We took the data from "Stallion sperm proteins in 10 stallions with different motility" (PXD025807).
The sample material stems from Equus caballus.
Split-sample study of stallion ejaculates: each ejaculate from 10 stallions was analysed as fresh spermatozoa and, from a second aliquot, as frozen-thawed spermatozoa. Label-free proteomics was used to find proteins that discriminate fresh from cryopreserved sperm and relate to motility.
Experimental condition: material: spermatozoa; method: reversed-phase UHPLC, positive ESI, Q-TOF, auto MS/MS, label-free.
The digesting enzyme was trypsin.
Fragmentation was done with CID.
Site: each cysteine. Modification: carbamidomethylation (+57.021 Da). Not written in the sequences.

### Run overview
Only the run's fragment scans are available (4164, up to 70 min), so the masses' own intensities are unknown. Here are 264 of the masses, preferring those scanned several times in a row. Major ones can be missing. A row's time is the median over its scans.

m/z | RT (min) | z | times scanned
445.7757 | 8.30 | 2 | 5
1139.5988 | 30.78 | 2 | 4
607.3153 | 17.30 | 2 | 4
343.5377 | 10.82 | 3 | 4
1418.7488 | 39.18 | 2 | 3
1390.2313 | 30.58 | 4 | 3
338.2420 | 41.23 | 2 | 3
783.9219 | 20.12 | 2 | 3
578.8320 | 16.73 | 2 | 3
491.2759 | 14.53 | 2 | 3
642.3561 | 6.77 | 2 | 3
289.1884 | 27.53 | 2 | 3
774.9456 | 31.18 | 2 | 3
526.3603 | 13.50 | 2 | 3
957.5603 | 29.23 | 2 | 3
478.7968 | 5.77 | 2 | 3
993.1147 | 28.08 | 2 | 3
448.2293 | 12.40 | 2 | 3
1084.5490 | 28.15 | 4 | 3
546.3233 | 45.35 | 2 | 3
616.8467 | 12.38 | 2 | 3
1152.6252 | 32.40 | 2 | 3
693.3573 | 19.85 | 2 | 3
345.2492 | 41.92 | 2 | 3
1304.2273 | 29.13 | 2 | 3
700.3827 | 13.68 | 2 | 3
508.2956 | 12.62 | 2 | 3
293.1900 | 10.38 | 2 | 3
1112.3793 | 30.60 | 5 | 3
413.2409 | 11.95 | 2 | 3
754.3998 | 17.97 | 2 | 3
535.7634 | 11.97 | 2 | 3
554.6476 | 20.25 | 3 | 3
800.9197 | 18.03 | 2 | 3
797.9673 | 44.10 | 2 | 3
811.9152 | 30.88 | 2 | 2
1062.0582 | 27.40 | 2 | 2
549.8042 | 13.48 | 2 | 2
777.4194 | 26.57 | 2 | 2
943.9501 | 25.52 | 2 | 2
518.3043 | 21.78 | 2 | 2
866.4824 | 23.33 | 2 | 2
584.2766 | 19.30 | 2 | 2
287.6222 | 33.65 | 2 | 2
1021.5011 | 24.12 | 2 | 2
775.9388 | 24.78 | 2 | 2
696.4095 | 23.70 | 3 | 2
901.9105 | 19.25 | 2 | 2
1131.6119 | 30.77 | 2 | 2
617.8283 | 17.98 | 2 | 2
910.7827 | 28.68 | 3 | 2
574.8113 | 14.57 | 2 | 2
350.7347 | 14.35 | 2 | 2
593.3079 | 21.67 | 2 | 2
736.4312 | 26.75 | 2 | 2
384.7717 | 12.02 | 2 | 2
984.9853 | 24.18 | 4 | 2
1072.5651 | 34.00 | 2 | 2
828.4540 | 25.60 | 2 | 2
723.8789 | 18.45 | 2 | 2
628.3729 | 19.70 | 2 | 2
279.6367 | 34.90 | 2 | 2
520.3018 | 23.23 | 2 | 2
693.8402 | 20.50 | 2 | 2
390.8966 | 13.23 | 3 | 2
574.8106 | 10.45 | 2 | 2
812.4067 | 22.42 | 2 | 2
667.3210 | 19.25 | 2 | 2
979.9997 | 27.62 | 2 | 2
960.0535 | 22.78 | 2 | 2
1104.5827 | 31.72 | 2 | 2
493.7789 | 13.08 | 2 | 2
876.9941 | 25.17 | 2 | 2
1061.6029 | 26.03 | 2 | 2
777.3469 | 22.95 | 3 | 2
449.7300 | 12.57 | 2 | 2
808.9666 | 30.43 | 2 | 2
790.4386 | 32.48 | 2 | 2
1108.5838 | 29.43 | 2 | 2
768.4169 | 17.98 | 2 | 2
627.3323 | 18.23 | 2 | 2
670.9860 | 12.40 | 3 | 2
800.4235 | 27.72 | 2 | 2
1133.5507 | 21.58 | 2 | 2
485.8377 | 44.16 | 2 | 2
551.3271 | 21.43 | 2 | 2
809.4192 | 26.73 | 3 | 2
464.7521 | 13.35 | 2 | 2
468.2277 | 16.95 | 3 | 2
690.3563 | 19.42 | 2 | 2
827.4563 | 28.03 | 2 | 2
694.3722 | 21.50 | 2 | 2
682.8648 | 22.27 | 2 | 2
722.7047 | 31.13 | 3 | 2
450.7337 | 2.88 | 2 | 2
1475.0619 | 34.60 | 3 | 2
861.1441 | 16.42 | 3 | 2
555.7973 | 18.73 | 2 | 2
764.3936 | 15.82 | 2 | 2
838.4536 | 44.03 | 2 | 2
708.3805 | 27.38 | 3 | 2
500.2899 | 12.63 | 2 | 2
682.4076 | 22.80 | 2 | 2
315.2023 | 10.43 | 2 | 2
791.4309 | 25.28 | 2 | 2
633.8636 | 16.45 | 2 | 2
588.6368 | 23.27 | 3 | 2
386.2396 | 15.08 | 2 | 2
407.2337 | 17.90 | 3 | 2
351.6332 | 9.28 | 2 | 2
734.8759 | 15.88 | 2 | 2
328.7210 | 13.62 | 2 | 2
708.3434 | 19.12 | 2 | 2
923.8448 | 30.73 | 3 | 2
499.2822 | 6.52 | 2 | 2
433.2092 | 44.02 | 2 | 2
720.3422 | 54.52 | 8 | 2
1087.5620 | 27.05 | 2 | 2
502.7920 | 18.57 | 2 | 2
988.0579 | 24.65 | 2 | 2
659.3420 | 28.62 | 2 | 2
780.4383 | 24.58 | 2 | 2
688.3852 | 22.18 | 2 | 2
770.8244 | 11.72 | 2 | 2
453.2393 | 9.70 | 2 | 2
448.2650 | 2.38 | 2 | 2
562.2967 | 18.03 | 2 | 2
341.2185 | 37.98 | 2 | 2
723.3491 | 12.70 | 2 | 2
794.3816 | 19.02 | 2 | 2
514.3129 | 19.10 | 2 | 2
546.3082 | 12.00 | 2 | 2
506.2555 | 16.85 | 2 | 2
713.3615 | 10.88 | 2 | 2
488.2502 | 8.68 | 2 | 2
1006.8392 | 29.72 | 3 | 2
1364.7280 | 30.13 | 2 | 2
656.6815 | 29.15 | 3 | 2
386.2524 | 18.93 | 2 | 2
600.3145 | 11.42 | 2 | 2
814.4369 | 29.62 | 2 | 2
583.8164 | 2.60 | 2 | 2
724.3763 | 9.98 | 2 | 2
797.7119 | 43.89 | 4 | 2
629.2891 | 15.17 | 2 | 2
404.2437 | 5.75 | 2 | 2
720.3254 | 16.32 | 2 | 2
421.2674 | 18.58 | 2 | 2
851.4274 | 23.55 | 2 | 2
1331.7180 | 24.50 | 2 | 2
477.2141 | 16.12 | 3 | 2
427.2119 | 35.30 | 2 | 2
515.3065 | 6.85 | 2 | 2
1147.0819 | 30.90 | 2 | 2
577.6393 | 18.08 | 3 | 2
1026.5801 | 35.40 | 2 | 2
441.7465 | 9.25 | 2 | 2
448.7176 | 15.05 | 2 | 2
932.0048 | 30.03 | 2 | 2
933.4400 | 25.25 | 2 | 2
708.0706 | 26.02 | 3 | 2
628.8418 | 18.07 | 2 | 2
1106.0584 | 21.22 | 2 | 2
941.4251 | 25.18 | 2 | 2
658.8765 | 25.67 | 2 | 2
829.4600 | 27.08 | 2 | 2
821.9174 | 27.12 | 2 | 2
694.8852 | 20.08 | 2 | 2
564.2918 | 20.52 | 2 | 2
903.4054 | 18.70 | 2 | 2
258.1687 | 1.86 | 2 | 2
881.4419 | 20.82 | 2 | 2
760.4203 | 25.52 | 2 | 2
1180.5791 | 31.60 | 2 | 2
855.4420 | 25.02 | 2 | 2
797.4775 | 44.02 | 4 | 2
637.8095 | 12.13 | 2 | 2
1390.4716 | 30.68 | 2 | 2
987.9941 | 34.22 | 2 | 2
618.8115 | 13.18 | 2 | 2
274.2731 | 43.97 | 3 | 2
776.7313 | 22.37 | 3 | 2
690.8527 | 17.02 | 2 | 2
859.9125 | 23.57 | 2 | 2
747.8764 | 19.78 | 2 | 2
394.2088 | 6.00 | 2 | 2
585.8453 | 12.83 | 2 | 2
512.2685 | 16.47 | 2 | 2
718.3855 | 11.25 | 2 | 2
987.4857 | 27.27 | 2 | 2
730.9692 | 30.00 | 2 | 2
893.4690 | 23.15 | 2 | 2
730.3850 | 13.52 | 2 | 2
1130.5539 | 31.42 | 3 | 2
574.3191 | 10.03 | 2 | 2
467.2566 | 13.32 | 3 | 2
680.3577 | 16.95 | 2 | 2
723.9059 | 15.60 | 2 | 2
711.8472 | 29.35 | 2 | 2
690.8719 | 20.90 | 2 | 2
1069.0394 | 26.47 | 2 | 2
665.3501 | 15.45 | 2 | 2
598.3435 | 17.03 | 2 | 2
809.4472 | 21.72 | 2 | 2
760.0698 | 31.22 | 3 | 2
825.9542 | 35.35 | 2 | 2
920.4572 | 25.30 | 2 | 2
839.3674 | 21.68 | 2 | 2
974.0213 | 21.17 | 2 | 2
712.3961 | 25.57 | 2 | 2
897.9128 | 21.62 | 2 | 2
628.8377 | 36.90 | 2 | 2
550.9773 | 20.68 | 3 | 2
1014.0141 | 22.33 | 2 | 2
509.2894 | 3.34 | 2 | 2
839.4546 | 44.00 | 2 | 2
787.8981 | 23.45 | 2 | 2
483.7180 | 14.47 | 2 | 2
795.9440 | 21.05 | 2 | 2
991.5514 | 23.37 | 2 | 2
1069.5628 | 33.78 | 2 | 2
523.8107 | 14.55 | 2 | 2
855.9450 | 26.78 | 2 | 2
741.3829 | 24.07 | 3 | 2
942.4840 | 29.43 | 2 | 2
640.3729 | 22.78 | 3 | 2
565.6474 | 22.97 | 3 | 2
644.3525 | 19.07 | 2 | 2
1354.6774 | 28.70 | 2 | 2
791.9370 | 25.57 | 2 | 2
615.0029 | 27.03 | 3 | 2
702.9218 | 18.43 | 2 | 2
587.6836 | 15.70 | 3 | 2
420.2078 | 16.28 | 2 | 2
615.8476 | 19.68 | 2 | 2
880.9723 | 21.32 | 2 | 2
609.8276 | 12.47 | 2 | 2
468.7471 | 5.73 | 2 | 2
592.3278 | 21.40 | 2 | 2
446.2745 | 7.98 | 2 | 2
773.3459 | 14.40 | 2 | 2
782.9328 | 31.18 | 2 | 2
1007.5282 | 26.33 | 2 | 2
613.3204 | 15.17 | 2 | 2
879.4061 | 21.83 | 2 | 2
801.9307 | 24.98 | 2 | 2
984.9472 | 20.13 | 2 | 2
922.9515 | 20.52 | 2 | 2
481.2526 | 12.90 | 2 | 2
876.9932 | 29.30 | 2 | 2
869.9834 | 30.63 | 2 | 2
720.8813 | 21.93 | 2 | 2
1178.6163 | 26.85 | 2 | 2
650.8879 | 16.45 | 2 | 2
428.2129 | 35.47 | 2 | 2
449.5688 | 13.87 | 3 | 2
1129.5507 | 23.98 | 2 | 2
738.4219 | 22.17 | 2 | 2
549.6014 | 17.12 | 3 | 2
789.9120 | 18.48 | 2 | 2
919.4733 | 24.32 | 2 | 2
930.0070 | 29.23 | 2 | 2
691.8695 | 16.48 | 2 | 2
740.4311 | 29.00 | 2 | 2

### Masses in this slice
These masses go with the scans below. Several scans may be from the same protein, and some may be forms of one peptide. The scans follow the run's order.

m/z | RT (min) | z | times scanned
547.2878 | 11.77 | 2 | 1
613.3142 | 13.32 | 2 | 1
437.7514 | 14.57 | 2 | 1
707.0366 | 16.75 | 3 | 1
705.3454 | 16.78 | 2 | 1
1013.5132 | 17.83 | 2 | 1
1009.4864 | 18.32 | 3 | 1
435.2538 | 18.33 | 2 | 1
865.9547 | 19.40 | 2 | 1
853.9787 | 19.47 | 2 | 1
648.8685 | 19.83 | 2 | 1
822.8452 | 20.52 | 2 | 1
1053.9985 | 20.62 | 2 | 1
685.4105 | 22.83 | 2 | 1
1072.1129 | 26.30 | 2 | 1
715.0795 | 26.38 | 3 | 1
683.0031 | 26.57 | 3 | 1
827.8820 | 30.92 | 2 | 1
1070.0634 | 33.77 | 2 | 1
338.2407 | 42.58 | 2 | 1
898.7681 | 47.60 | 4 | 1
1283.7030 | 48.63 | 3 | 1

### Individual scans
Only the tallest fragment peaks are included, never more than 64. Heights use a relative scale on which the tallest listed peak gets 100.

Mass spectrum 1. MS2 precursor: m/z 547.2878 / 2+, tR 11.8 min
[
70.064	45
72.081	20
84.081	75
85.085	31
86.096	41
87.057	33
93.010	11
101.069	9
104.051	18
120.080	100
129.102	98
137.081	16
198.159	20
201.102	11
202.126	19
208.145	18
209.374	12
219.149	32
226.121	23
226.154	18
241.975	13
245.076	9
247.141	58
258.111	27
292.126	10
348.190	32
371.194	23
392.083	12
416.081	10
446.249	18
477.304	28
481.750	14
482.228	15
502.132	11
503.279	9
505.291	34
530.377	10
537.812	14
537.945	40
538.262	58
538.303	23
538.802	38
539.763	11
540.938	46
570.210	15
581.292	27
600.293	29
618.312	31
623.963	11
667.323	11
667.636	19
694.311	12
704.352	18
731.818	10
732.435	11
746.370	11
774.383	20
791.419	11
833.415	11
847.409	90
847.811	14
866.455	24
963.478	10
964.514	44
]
Possible peptides: {"FVTQEDLNK": "85%"}
Protein: Heat shock 70 kDa protein 4L (HSPA4L, A0A9L0R8B3)
Fragment annotation:
618.312  y5
746.370  y6
847.409  y7
247.141  b2
348.190  b3
833.415  b7
129.102  y1-H2O
600.293  y5-H2O
219.149  a2
72.081  immonium V
84.081  immonium K-NH3
86.096  immonium L/I
87.057  immonium N
120.080  immonium F

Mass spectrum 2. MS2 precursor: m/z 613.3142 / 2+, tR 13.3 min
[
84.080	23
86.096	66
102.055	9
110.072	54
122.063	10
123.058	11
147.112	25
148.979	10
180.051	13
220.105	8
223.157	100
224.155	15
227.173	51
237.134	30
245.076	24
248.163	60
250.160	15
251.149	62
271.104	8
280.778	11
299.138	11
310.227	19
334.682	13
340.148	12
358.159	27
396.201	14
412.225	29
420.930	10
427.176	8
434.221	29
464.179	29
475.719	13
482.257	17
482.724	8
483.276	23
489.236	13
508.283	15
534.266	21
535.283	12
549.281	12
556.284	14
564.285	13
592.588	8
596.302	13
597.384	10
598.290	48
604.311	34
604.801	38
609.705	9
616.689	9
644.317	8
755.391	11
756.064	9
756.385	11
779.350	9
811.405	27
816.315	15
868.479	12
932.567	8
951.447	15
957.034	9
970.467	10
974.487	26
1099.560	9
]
Possible peptides: {"EDLLSNAAHAGK": "75%"}
Protein: 4-aminobutyrate aminotransferase, mitochondrial (ABAT, A0A5F5PIM6), if the peptide is right
Fragment annotation:
147.112  y1
412.225  y4
483.276  y5
334.682  y7++
755.391  y8
868.479  y9
245.076  b2
358.159  b3
951.447  b9
340.148  b3-H2O
102.055  a1
604.311  prec-H2O++
604.801  prec-NH3++
84.080  immonium K-NH3
86.096  immonium L/I
110.072  immonium H

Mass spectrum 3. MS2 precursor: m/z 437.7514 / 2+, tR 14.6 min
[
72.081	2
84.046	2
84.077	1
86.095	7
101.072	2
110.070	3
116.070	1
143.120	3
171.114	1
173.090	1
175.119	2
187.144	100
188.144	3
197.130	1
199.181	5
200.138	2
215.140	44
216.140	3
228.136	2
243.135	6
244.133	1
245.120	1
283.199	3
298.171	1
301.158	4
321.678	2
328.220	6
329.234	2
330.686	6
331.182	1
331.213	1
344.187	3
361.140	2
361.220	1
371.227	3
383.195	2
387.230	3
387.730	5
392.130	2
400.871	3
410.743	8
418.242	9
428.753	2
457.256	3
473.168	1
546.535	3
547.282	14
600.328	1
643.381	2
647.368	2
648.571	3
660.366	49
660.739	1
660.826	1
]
Possible peptides: {"TLLEGVSR": "99%"}
Protein: Calcium-binding tyrosine phosphorylation-regulated protein (CABYR, A0A3Q2H8I8)
Fragment annotation:
175.119  y1
361.220  y3
418.242  y4
547.282  y5
660.366  y6
330.686  y6++
387.230  y7++
215.140  b2
328.220  b3
245.120  y2-NH3
344.187  y3-NH3
321.678  y6-H2O++
197.130  b2-H2O
187.144  a2
428.753  prec-H2O++
243.135  internal-LE
72.081  immonium V
84.046  immonium E-H2O
86.095  immonium L/I

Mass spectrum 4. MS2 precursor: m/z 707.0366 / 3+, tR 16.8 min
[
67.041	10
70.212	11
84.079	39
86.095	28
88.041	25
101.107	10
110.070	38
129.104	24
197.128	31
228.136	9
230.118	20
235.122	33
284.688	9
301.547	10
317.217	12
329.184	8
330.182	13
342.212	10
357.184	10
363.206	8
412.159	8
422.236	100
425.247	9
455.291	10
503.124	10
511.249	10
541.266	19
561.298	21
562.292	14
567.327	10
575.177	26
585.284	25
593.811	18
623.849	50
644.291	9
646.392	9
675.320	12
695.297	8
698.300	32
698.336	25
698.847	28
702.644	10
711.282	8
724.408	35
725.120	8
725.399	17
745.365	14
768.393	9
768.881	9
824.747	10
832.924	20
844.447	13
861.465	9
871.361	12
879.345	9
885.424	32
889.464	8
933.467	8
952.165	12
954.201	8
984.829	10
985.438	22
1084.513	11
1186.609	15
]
Possible peptides: {"KVNLEEGDIPYHPPQQVR": "90%"}
Protein: IQ domain-containing protein N (A0A9L0S995)
Fragment annotation:
724.408  y6
861.465  y7
561.298  y9++
768.393  y13++
889.464  y15++
342.212  b3
455.291  b4
885.424  b8
698.336  b12++
844.447  y7-NH3
101.107  a1
86.095  immonium L/I
110.070  immonium H

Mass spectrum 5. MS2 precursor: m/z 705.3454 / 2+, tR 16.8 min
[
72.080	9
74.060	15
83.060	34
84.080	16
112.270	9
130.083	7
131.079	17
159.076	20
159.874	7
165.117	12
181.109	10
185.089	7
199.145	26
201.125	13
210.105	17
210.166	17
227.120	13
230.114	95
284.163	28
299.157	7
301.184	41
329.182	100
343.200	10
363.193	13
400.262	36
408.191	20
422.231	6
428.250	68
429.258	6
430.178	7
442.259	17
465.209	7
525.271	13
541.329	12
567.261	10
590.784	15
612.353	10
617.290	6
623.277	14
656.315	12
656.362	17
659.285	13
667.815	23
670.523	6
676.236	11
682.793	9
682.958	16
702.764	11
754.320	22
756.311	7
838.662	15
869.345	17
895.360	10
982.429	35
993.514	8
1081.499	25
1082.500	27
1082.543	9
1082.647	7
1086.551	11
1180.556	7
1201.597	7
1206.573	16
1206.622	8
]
Possible peptides: {"TGAVVIDMGTGTCK": "99%"}
Protein: Actin like 9 (A0A3Q2HAZ2)
Fragment annotation:
408.191  y3
465.209  y4
623.277  y6
754.320  y7
869.345  y8
982.429  y9
1081.499  y10
1180.556  y11
590.784  y11++
159.076  b2
230.114  b3
329.182  b4
428.250  b5
541.329  b6
656.362  b7
617.290  y12-H2O++
74.060  a1
131.079  a2
301.184  a4
199.145  internal-VV
72.080  immonium V
84.080  immonium K-NH3
1082.500  y10 isotope

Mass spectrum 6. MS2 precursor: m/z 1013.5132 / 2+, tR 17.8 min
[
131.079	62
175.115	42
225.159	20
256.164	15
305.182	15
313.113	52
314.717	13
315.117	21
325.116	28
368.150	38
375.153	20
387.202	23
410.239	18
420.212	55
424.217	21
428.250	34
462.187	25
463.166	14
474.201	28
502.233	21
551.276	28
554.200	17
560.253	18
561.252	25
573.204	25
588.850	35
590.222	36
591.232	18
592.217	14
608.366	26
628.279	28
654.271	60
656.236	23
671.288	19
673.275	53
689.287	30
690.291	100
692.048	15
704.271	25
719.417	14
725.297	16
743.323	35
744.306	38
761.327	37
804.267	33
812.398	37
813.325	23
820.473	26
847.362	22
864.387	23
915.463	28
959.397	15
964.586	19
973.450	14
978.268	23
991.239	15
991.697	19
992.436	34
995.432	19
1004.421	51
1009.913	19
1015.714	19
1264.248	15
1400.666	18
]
Possible peptides: {"VVGTAVVHGTIQTVDEDTGK": "90%"}
Protein: Nucleoporin 210 like (NUP210L, A0A9L0S239)
Fragment annotation:
305.182  y3
420.212  y4
864.387  y8
992.436  y9
1400.666  y13
256.164  b3
428.250  b5
820.473  b9
847.362  y8-NH3
410.239  b5-H2O
608.366  b7-H2O

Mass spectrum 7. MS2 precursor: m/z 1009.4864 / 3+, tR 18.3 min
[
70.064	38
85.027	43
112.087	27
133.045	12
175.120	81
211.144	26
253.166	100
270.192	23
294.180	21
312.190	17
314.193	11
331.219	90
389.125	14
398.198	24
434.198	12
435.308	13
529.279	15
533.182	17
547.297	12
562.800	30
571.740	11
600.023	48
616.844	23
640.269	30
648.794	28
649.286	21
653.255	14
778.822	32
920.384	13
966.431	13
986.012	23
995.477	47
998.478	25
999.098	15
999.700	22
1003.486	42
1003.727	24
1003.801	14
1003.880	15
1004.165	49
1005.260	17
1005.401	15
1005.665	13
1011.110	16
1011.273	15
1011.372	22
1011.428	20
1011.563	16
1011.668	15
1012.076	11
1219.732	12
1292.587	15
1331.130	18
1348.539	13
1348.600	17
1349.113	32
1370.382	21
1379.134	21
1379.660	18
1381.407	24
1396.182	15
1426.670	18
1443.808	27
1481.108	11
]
Possible peptides: {"IRPITSIGQVQNYMEHHCNNSTDRR": "90%"}
Protein: Sperm acrosome associated 9 (SPACA9, A0A5F5Q2M0)
Fragment annotation:
175.120  y1
331.219  y2
547.297  y4
648.794  y10++
778.822  y12++
1379.134  y23++
270.192  b2
1348.600  b23++
1426.670  b24++
314.193  y2-NH3
529.279  y4-H2O
1005.401  y8-NH3
571.740  y9-NH3++
640.269  y10-NH3++
253.166  b2-NH3
1003.486  prec-H2O+++
1003.801  prec-NH3+++
294.180  internal-PIT-H2O
312.190  internal-PIT
389.125  internal-CNN
70.064  immonium P
112.087  immonium R-NH3
133.045  immonium C(cam)
1349.113  b23++ isotope

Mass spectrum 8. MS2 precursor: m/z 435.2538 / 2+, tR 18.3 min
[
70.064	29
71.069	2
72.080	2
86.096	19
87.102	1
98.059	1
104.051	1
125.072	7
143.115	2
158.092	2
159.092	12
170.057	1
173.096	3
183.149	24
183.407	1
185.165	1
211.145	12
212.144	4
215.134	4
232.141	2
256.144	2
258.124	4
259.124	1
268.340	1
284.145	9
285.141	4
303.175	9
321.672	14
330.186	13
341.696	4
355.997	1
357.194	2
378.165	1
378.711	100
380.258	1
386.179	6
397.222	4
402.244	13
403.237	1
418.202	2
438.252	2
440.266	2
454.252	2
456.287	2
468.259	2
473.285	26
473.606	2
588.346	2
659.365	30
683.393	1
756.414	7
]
Possible peptides: {"LPWAVAGR": "99%"}
Protein: Saccharopine dehydrogenase-like oxidoreductase (SCCPDH, F6VHF2)
Fragment annotation:
232.141  y2
303.175  y3
402.244  y4
473.285  y5
659.365  y6
330.186  y6++
756.414  y7
378.711  y7++
211.145  b2
397.222  b3
468.259  b4
158.092  y1-NH3
321.672  y6-NH3++
183.149  a2
440.266  a4
258.124  internal-WA
357.194  internal-WAV
70.064  immonium P
72.080  immonium V
86.096  immonium L/I
159.092  immonium W
71.069  immonium P isotope

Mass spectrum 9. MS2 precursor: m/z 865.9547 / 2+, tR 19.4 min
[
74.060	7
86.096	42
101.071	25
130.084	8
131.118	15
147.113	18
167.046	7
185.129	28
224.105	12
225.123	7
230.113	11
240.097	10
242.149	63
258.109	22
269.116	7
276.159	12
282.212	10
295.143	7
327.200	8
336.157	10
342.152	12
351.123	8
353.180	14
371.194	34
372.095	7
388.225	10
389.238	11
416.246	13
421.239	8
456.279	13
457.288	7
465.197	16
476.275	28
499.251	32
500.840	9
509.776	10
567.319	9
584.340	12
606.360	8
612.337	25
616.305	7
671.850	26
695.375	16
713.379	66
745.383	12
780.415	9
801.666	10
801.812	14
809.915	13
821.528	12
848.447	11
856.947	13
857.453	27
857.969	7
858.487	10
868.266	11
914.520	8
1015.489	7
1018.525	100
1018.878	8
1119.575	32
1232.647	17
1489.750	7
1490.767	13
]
Possible peptides: {"LQEQLTPSQMVSLEK": "99%"}
Protein: Transcription factor A, mitochondrial (TFAM, A0A3Q2H4F5)
Fragment annotation:
147.113  y1
276.159  y2
389.238  y3
476.275  y4
1018.525  y9
1119.575  y10
1232.647  y11
1489.750  y13
745.383  y13++
242.149  b2
371.194  b3
499.251  b4
612.337  b5
713.379  b6
130.084  y1-NH3
671.850  y12-H2O++
225.123  b2-NH3
353.180  b3-H2O
695.375  b6-H2O
584.340  a5
856.947  prec-H2O++
857.453  prec-NH3++
230.113  internal-QE-CO
240.097  internal-QE-H2O
258.109  internal-QE
74.060  immonium T
86.096  immonium L/I
101.071  immonium Q

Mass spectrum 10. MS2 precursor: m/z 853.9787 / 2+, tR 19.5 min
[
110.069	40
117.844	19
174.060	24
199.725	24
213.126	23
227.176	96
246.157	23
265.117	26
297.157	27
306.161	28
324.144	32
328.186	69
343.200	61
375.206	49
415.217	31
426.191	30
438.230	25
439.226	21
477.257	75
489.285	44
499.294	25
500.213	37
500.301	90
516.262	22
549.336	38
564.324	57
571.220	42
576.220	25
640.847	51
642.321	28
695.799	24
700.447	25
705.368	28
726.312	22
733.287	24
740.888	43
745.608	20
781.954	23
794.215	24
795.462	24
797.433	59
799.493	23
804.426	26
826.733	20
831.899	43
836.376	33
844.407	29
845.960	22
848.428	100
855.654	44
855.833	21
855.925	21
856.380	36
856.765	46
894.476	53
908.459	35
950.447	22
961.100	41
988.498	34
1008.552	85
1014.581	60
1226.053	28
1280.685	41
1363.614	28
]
Possible peptides: {"LLAEHETNVLVLEAR": "99%"}
Protein: Amine oxidase [flavin-containing] A (MAOA, Q5NU32)
Fragment annotation:
246.157  y2
375.206  y3
700.447  y6
799.493  y7
1014.581  y9
1280.685  y11
640.847  y11++
705.368  y12++
740.888  y13++
797.433  y14++
227.176  b2
564.324  b5
908.459  b8
499.294  y9-NH3++
110.069  immonium H

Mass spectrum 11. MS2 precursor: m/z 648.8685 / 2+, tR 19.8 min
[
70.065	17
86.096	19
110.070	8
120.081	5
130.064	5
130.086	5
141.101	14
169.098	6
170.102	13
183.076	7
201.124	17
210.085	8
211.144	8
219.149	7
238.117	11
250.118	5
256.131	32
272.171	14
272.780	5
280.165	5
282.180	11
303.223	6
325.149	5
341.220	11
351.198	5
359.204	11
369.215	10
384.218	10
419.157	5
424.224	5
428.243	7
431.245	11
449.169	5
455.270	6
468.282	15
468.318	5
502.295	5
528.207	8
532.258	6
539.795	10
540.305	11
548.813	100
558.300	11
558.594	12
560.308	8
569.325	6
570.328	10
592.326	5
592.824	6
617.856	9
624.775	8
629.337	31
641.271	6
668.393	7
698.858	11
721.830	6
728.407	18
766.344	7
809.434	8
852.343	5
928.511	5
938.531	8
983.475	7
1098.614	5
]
Possible peptides: {"ISPASLVAQASPR": "99%"}
Protein: Sperm microtubule associated protein 2 (SPMAP2, A0A9L0SD37)
Fragment annotation:
272.171  y2
359.204  y3
558.300  y5
629.337  y6
728.407  y7
928.511  y9
548.813  y11++
592.326  y12++
201.124  b2
369.215  b4
569.325  b6
668.393  b7
938.531  b10
540.305  y11-NH3++
280.165  b3-H2O
351.198  b4-H2O
341.220  a4
141.101  internal-PA-CO
169.098  internal-PA
238.117  internal-SPA-H2O
256.131  internal-SPA
468.282  internal-PASLV
70.065  immonium P
86.096  immonium L/I
592.824  y12++ isotope

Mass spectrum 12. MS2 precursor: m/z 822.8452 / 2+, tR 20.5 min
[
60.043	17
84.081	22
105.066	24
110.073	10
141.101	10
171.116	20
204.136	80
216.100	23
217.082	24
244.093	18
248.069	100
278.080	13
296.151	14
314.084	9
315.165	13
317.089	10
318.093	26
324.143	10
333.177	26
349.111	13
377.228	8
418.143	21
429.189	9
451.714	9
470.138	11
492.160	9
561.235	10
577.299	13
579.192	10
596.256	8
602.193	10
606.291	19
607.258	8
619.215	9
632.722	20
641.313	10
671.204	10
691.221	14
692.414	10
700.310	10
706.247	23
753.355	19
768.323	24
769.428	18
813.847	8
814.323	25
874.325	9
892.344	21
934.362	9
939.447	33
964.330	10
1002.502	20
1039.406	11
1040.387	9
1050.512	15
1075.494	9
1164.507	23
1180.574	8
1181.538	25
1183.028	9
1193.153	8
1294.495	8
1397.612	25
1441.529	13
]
Possible peptides: {"SCSENQWFCLEGK": "99%"}
Protein: Disintegrin and metalloproteinase domain-containing protein 2 (ADAM2, F7CZH8)
Fragment annotation:
204.136  y2
333.177  y3
606.291  y5
753.355  y6
939.447  y7
1181.538  y9
1397.612  y11
248.069  b2
706.247  b6
1039.406  b8
1441.529  b11
315.165  y3-H2O
1164.507  y9-NH3
317.089  b3-H2O
874.325  b7-H2O
1294.495  b10-H2O
813.847  prec-H2O++
814.323  prec-NH3++
217.082  internal-SE
244.093  internal-EN
429.189  internal-NQW
84.081  immonium K-NH3

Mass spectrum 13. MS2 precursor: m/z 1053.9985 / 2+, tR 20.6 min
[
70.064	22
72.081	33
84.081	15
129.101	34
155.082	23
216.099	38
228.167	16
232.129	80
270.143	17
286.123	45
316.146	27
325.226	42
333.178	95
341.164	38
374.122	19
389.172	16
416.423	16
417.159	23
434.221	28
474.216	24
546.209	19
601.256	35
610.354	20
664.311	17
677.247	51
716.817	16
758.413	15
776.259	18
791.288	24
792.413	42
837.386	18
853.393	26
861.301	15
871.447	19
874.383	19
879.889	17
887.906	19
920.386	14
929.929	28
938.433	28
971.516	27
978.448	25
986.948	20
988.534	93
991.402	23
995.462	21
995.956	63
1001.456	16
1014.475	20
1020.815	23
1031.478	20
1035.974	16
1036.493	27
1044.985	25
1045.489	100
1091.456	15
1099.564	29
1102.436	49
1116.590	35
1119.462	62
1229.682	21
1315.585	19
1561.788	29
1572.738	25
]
Possible peptides: {"GPMMEMNSIQPVKETTTNV": "98%"}
Protein: Solute carrier family 2, facilitated glucose transporter member 3 (SLC2A3, A0A9L0RYT5)
Fragment annotation:
232.129  y2
333.178  y3
434.221  y4
664.311  y6
792.413  y7
988.534  y9
1116.590  y10
1229.682  y11
1561.788  y14
155.082  b2
286.123  b3
417.159  b4
546.209  b5
677.247  b6
791.288  b7
991.402  b9
1119.462  b10
1315.585  b12
1572.738  b14
837.386  b15++
887.906  b16++
938.433  b17++
995.462  b18++
316.146  y3-NH3
971.516  y9-NH3
1099.564  y10-NH3
861.301  b8-NH3
1102.436  b10-NH3
929.929  b17-NH3++
986.948  b18-NH3++
1044.985  prec-H2O++
1045.489  prec-NH3++
216.099  internal-TN
325.226  internal-PVK
70.064  immonium P
72.081  immonium V
84.081  immonium K-NH3

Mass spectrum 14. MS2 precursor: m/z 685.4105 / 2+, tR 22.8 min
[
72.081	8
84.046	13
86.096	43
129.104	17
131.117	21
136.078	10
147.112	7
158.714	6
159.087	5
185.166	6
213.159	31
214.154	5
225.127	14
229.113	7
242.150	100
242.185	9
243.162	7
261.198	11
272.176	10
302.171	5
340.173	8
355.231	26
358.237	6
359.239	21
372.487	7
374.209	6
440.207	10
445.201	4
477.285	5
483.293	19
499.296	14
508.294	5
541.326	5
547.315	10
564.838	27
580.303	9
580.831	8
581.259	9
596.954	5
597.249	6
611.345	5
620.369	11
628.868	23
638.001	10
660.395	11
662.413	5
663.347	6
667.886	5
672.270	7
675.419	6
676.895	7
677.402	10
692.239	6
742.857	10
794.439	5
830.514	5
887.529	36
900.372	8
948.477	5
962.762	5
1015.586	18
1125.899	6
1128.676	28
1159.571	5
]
Possible peptides: {"IQLQGGITSIALR": "99%"}
Protein: Cilia- and flagella-associated protein 52 (CFAP52, F6SKR3)
Fragment annotation:
359.239  y3
660.395  y6
830.514  y8
887.529  y9
1015.586  y10
508.294  y10++
1128.676  y11
564.838  y11++
628.868  y12++
242.150  b2
355.231  b3
483.293  b4
499.296  y10-H2O++
225.127  b2-NH3
580.303  b6-NH3
794.439  b8-NH3
214.154  a2
676.895  prec-NH3++
302.171  internal-ITS
86.096  immonium L/I
677.402  prec-NH3++ isotope

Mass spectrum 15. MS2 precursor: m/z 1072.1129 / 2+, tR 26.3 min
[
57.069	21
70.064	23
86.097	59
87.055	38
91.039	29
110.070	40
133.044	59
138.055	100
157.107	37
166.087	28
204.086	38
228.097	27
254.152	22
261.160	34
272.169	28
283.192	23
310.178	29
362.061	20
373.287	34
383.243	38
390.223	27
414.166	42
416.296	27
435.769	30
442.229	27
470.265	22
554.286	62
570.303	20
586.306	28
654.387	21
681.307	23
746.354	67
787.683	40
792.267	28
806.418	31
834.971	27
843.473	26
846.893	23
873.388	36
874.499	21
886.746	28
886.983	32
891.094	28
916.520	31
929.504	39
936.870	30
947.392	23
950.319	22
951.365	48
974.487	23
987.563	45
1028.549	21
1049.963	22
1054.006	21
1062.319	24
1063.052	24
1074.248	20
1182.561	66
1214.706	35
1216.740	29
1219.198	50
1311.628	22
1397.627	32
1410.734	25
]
Possible peptides: {"GTLVSTLQEVKPTTFLGVPR": "90%"}
Protein: long-chain-fatty-acid--CoA ligase (ACSBG2, A0A3Q2H0M2)
Fragment annotation:
272.169  y2
987.563  y9
1214.706  y11
843.473  y15++
1028.549  b10
886.983  b17++
157.107  y1-H2O
834.971  y15-NH3++
254.152  b3-H2O
654.387  b7-H2O
570.303  b11-NH3++
70.064  immonium P
86.097  immonium L/I

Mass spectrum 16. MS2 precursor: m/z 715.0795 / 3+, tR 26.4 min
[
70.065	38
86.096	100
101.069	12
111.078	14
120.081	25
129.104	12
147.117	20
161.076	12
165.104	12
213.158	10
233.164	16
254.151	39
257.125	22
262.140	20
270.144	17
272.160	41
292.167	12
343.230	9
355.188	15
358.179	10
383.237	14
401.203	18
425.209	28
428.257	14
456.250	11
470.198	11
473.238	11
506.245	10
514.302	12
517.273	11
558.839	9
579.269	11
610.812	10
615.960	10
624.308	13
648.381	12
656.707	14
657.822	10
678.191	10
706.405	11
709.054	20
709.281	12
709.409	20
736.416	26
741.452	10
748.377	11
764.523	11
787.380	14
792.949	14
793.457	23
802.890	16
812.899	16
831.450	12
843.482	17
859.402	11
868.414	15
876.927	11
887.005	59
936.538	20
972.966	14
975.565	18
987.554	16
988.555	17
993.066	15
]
Possible peptides: {"GTLVSTLQEVKPTTFLGVPR": "90%"}
Protein: long-chain-fatty-acid--CoA ligase (ACSBG2, A0A3Q2H0M2)
Fragment annotation:
428.257  y4
987.554  y9
736.416  y13++
792.949  y14++
843.482  y15++
993.066  y18++
272.160  b3
887.005  b17++
936.538  b18++
254.151  b3-H2O
709.409  prec-NH3+++
70.065  immonium P
86.096  immonium L/I
120.081  immonium F
793.457  y14++ isotope
988.555  y9 isotope

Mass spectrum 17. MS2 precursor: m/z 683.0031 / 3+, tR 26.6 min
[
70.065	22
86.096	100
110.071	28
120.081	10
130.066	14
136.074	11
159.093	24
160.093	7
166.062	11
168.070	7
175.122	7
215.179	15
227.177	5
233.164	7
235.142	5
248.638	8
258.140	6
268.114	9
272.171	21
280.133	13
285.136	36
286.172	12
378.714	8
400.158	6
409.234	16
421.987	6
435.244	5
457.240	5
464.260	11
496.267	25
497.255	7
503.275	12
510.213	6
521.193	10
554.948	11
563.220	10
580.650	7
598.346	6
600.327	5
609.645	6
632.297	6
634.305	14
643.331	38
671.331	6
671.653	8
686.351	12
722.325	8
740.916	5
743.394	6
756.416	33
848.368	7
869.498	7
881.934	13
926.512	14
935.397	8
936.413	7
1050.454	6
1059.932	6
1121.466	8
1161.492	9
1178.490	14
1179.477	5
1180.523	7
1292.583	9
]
Possible peptides: {"FHDYLGDSWGILFSHPR": "99%"}
Protein: Peroxiredoxin-6 (PRDX6, A0A9L0SGY9)
Fragment annotation:
175.122  y1
272.171  y2
409.234  y3
496.267  y4
248.638  y4++
643.331  y5
756.416  y6
378.714  y6++
869.498  y7
926.512  y8
600.327  y10++
686.351  y12++
881.934  y15++
285.136  b2
400.158  b3
563.220  b4
848.368  b7
935.397  b8
1121.466  b9
1178.490  b10
227.177  internal-IL
70.065  immonium P
86.096  immonium L/I
110.071  immonium H
120.081  immonium F
136.074  immonium Y
159.093  immonium W

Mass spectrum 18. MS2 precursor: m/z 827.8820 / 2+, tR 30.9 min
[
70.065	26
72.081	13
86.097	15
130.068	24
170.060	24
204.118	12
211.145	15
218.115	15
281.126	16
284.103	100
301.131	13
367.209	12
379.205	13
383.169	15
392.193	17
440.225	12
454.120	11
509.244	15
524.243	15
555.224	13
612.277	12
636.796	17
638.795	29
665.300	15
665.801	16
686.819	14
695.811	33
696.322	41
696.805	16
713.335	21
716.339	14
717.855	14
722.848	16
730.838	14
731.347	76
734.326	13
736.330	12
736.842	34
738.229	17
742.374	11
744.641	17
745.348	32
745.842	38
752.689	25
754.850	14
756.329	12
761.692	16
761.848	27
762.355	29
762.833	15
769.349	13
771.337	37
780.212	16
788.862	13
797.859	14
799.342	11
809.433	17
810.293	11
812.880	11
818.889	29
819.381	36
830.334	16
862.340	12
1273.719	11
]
Possible peptides: no reliable match

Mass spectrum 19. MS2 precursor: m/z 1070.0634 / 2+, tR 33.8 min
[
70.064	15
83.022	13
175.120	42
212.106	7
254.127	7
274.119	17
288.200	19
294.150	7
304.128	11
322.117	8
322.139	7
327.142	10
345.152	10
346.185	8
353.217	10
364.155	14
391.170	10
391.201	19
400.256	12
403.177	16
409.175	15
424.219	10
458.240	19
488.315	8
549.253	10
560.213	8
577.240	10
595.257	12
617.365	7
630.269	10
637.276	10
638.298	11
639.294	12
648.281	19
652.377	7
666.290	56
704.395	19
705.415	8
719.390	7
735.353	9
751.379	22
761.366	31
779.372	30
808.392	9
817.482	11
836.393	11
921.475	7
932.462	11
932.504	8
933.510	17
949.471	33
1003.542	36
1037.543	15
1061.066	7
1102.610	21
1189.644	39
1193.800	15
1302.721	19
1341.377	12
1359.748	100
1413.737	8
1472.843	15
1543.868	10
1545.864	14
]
Possible peptides: {"YHVYLICKDEISSVQKR as its M+1 isotope": "30%"}
Protein: Glutamine and serine rich 1 (QSER1, A0A3Q2L7Q2), if the peptide is right
Fragment annotation:
175.120  y1
617.365  y5
704.395  y6
817.482  y7
1189.644  y10
949.471  b7
761.366  b12++

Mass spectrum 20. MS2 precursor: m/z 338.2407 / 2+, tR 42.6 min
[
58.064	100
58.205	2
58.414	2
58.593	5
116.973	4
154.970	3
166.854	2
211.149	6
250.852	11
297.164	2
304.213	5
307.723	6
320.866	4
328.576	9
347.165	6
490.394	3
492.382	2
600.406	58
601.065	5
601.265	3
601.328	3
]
Possible peptides: no reliable match

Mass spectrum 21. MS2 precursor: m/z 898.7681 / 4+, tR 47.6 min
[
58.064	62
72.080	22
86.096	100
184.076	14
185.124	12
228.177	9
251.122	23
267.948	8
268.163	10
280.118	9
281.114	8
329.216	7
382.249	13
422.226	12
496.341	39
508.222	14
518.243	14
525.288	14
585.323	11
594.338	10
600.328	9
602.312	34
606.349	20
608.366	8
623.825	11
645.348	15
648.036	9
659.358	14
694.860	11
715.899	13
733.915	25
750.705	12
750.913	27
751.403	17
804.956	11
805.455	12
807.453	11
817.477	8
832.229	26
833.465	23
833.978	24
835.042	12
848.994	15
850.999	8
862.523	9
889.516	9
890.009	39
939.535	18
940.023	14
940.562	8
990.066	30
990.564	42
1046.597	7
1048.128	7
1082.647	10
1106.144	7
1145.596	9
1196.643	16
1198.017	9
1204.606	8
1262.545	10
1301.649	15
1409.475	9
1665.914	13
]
Possible peptides: {"MFGVSLRDPSLLLAITVIGVTVLLFTLKSMNSR": "90%"}
Protein: NADH-cytochrome b5 reductase (CYB5R2, A0A9L0TM57)
Fragment annotation:
1196.643  y10
804.956  y14++
1665.914  y15
833.465  y15++
890.009  y16++
939.535  y17++
990.066  y18++
1046.597  y19++
602.312  b11++
750.913  b14++
807.453  b15++
251.122  a2
1198.017  prec+++
329.216  internal-LKS
72.080  immonium V
86.096  immonium L/I
805.455  y14++ isotope
990.564  y18++ isotope

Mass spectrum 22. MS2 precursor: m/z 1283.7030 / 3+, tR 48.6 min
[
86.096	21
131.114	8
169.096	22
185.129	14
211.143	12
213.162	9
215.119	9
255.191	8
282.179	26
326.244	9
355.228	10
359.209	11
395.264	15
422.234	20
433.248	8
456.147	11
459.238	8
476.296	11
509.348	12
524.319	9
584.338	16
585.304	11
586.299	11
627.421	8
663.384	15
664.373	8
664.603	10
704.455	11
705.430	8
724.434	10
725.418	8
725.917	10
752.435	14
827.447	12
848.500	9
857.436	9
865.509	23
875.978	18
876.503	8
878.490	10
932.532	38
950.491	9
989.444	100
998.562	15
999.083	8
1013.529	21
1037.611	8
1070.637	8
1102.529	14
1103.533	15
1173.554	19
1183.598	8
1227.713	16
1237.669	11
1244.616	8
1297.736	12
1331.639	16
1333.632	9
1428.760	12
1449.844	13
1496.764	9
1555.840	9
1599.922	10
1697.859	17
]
Possible peptides: {"VILGTDDLWPLLLAFTIIPAILQSAALPFCPESPR as its M+1 isotope": "60%", "VILGTDDLWPLLLAFTIIPAILQ[Deamidated]SAALPFCPESPR": "25%"}
A deamidated peptide is hard to tell from a heavier isotope of the unmodified one.
Protein: Solute carrier family 2, facilitated glucose transporter member 3 (SLC2A3, A0A9L0RYT5)
Fragment annotation for the first candidate:
359.209  y3
585.304  y5
989.444  y8
1102.529  y9
1173.554  y10
1244.616  y11
1331.639  y12
213.162  b2
326.244  b3
827.447  b8
1013.529  b9
1449.844  b13
282.179  internal-IPA
395.264  internal-IIPA
86.096  immonium L/I
1103.533  y9 isotope

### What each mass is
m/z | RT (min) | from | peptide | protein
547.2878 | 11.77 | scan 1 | FVTQEDLNK | HSPA4L
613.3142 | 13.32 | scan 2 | EDLLSNAAHAGK (uncertain) | ABAT, if the peptide is right
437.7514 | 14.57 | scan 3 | TLLEGVSR | CABYR
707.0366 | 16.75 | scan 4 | KVNLEEGDIPYHPPQQVR | IQ domain-containing protein N (A0A9L0S995)
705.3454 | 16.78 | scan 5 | TGAVVIDMGTGTCK | Actin like 9 (A0A3Q2HAZ2)
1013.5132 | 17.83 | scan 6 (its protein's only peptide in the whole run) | VVGTAVVHGTIQTVDEDTGK | NUP210L (rests on one peptide)
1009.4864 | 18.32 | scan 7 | IRPITSIGQVQNYMEHHCNNSTDRR | SPACA9
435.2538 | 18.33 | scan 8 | LPWAVAGR | SCCPDH
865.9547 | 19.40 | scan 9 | LQEQLTPSQMVSLEK | TFAM
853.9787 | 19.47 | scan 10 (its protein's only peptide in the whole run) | LLAEHETNVLVLEAR | MAOA (rests on one peptide)
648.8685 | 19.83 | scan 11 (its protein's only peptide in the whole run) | ISPASLVAQASPR | SPMAP2 (rests on one peptide)
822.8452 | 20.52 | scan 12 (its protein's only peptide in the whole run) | SCSENQWFCLEGK | ADAM2 (rests on one peptide)
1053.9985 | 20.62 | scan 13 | GPMMEMNSIQPVKETTTNV | SLC2A3
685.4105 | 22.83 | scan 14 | IQLQGGITSIALR | CFAP52
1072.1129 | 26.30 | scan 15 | GTLVSTLQEVKPTTFLGVPR | ACSBG2
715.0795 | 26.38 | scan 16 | GTLVSTLQEVKPTTFLGVPR | ACSBG2
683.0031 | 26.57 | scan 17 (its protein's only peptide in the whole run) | FHDYLGDSWGILFSHPR | PRDX6 (rests on one peptide)
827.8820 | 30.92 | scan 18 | not assigned | -
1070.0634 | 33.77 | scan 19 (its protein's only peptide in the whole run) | YHVYLICKDEISSVQKR as its M+1 isotope (only a guess) | QSER1, if the peptide is right (rests on one peptide)
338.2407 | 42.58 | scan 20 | not assigned | -
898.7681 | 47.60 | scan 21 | MFGVSLRDPSLLLAITVIGVTVLLFTLKSMNSR | CYB5R2
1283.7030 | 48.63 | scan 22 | VILGTDDLWPLLLAFTIIPAILQSAALPFCPESPR as its M+1 isotope (uncertain) | SLC2A3

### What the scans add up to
- Scans 13 and 22: 2 peptides of Solute carrier family 2, facilitated glucose transporter member 3 (SLC2A3, A0A9L0RYT5). These scans cover residues 192-226 and 494-512 of its 512 residues.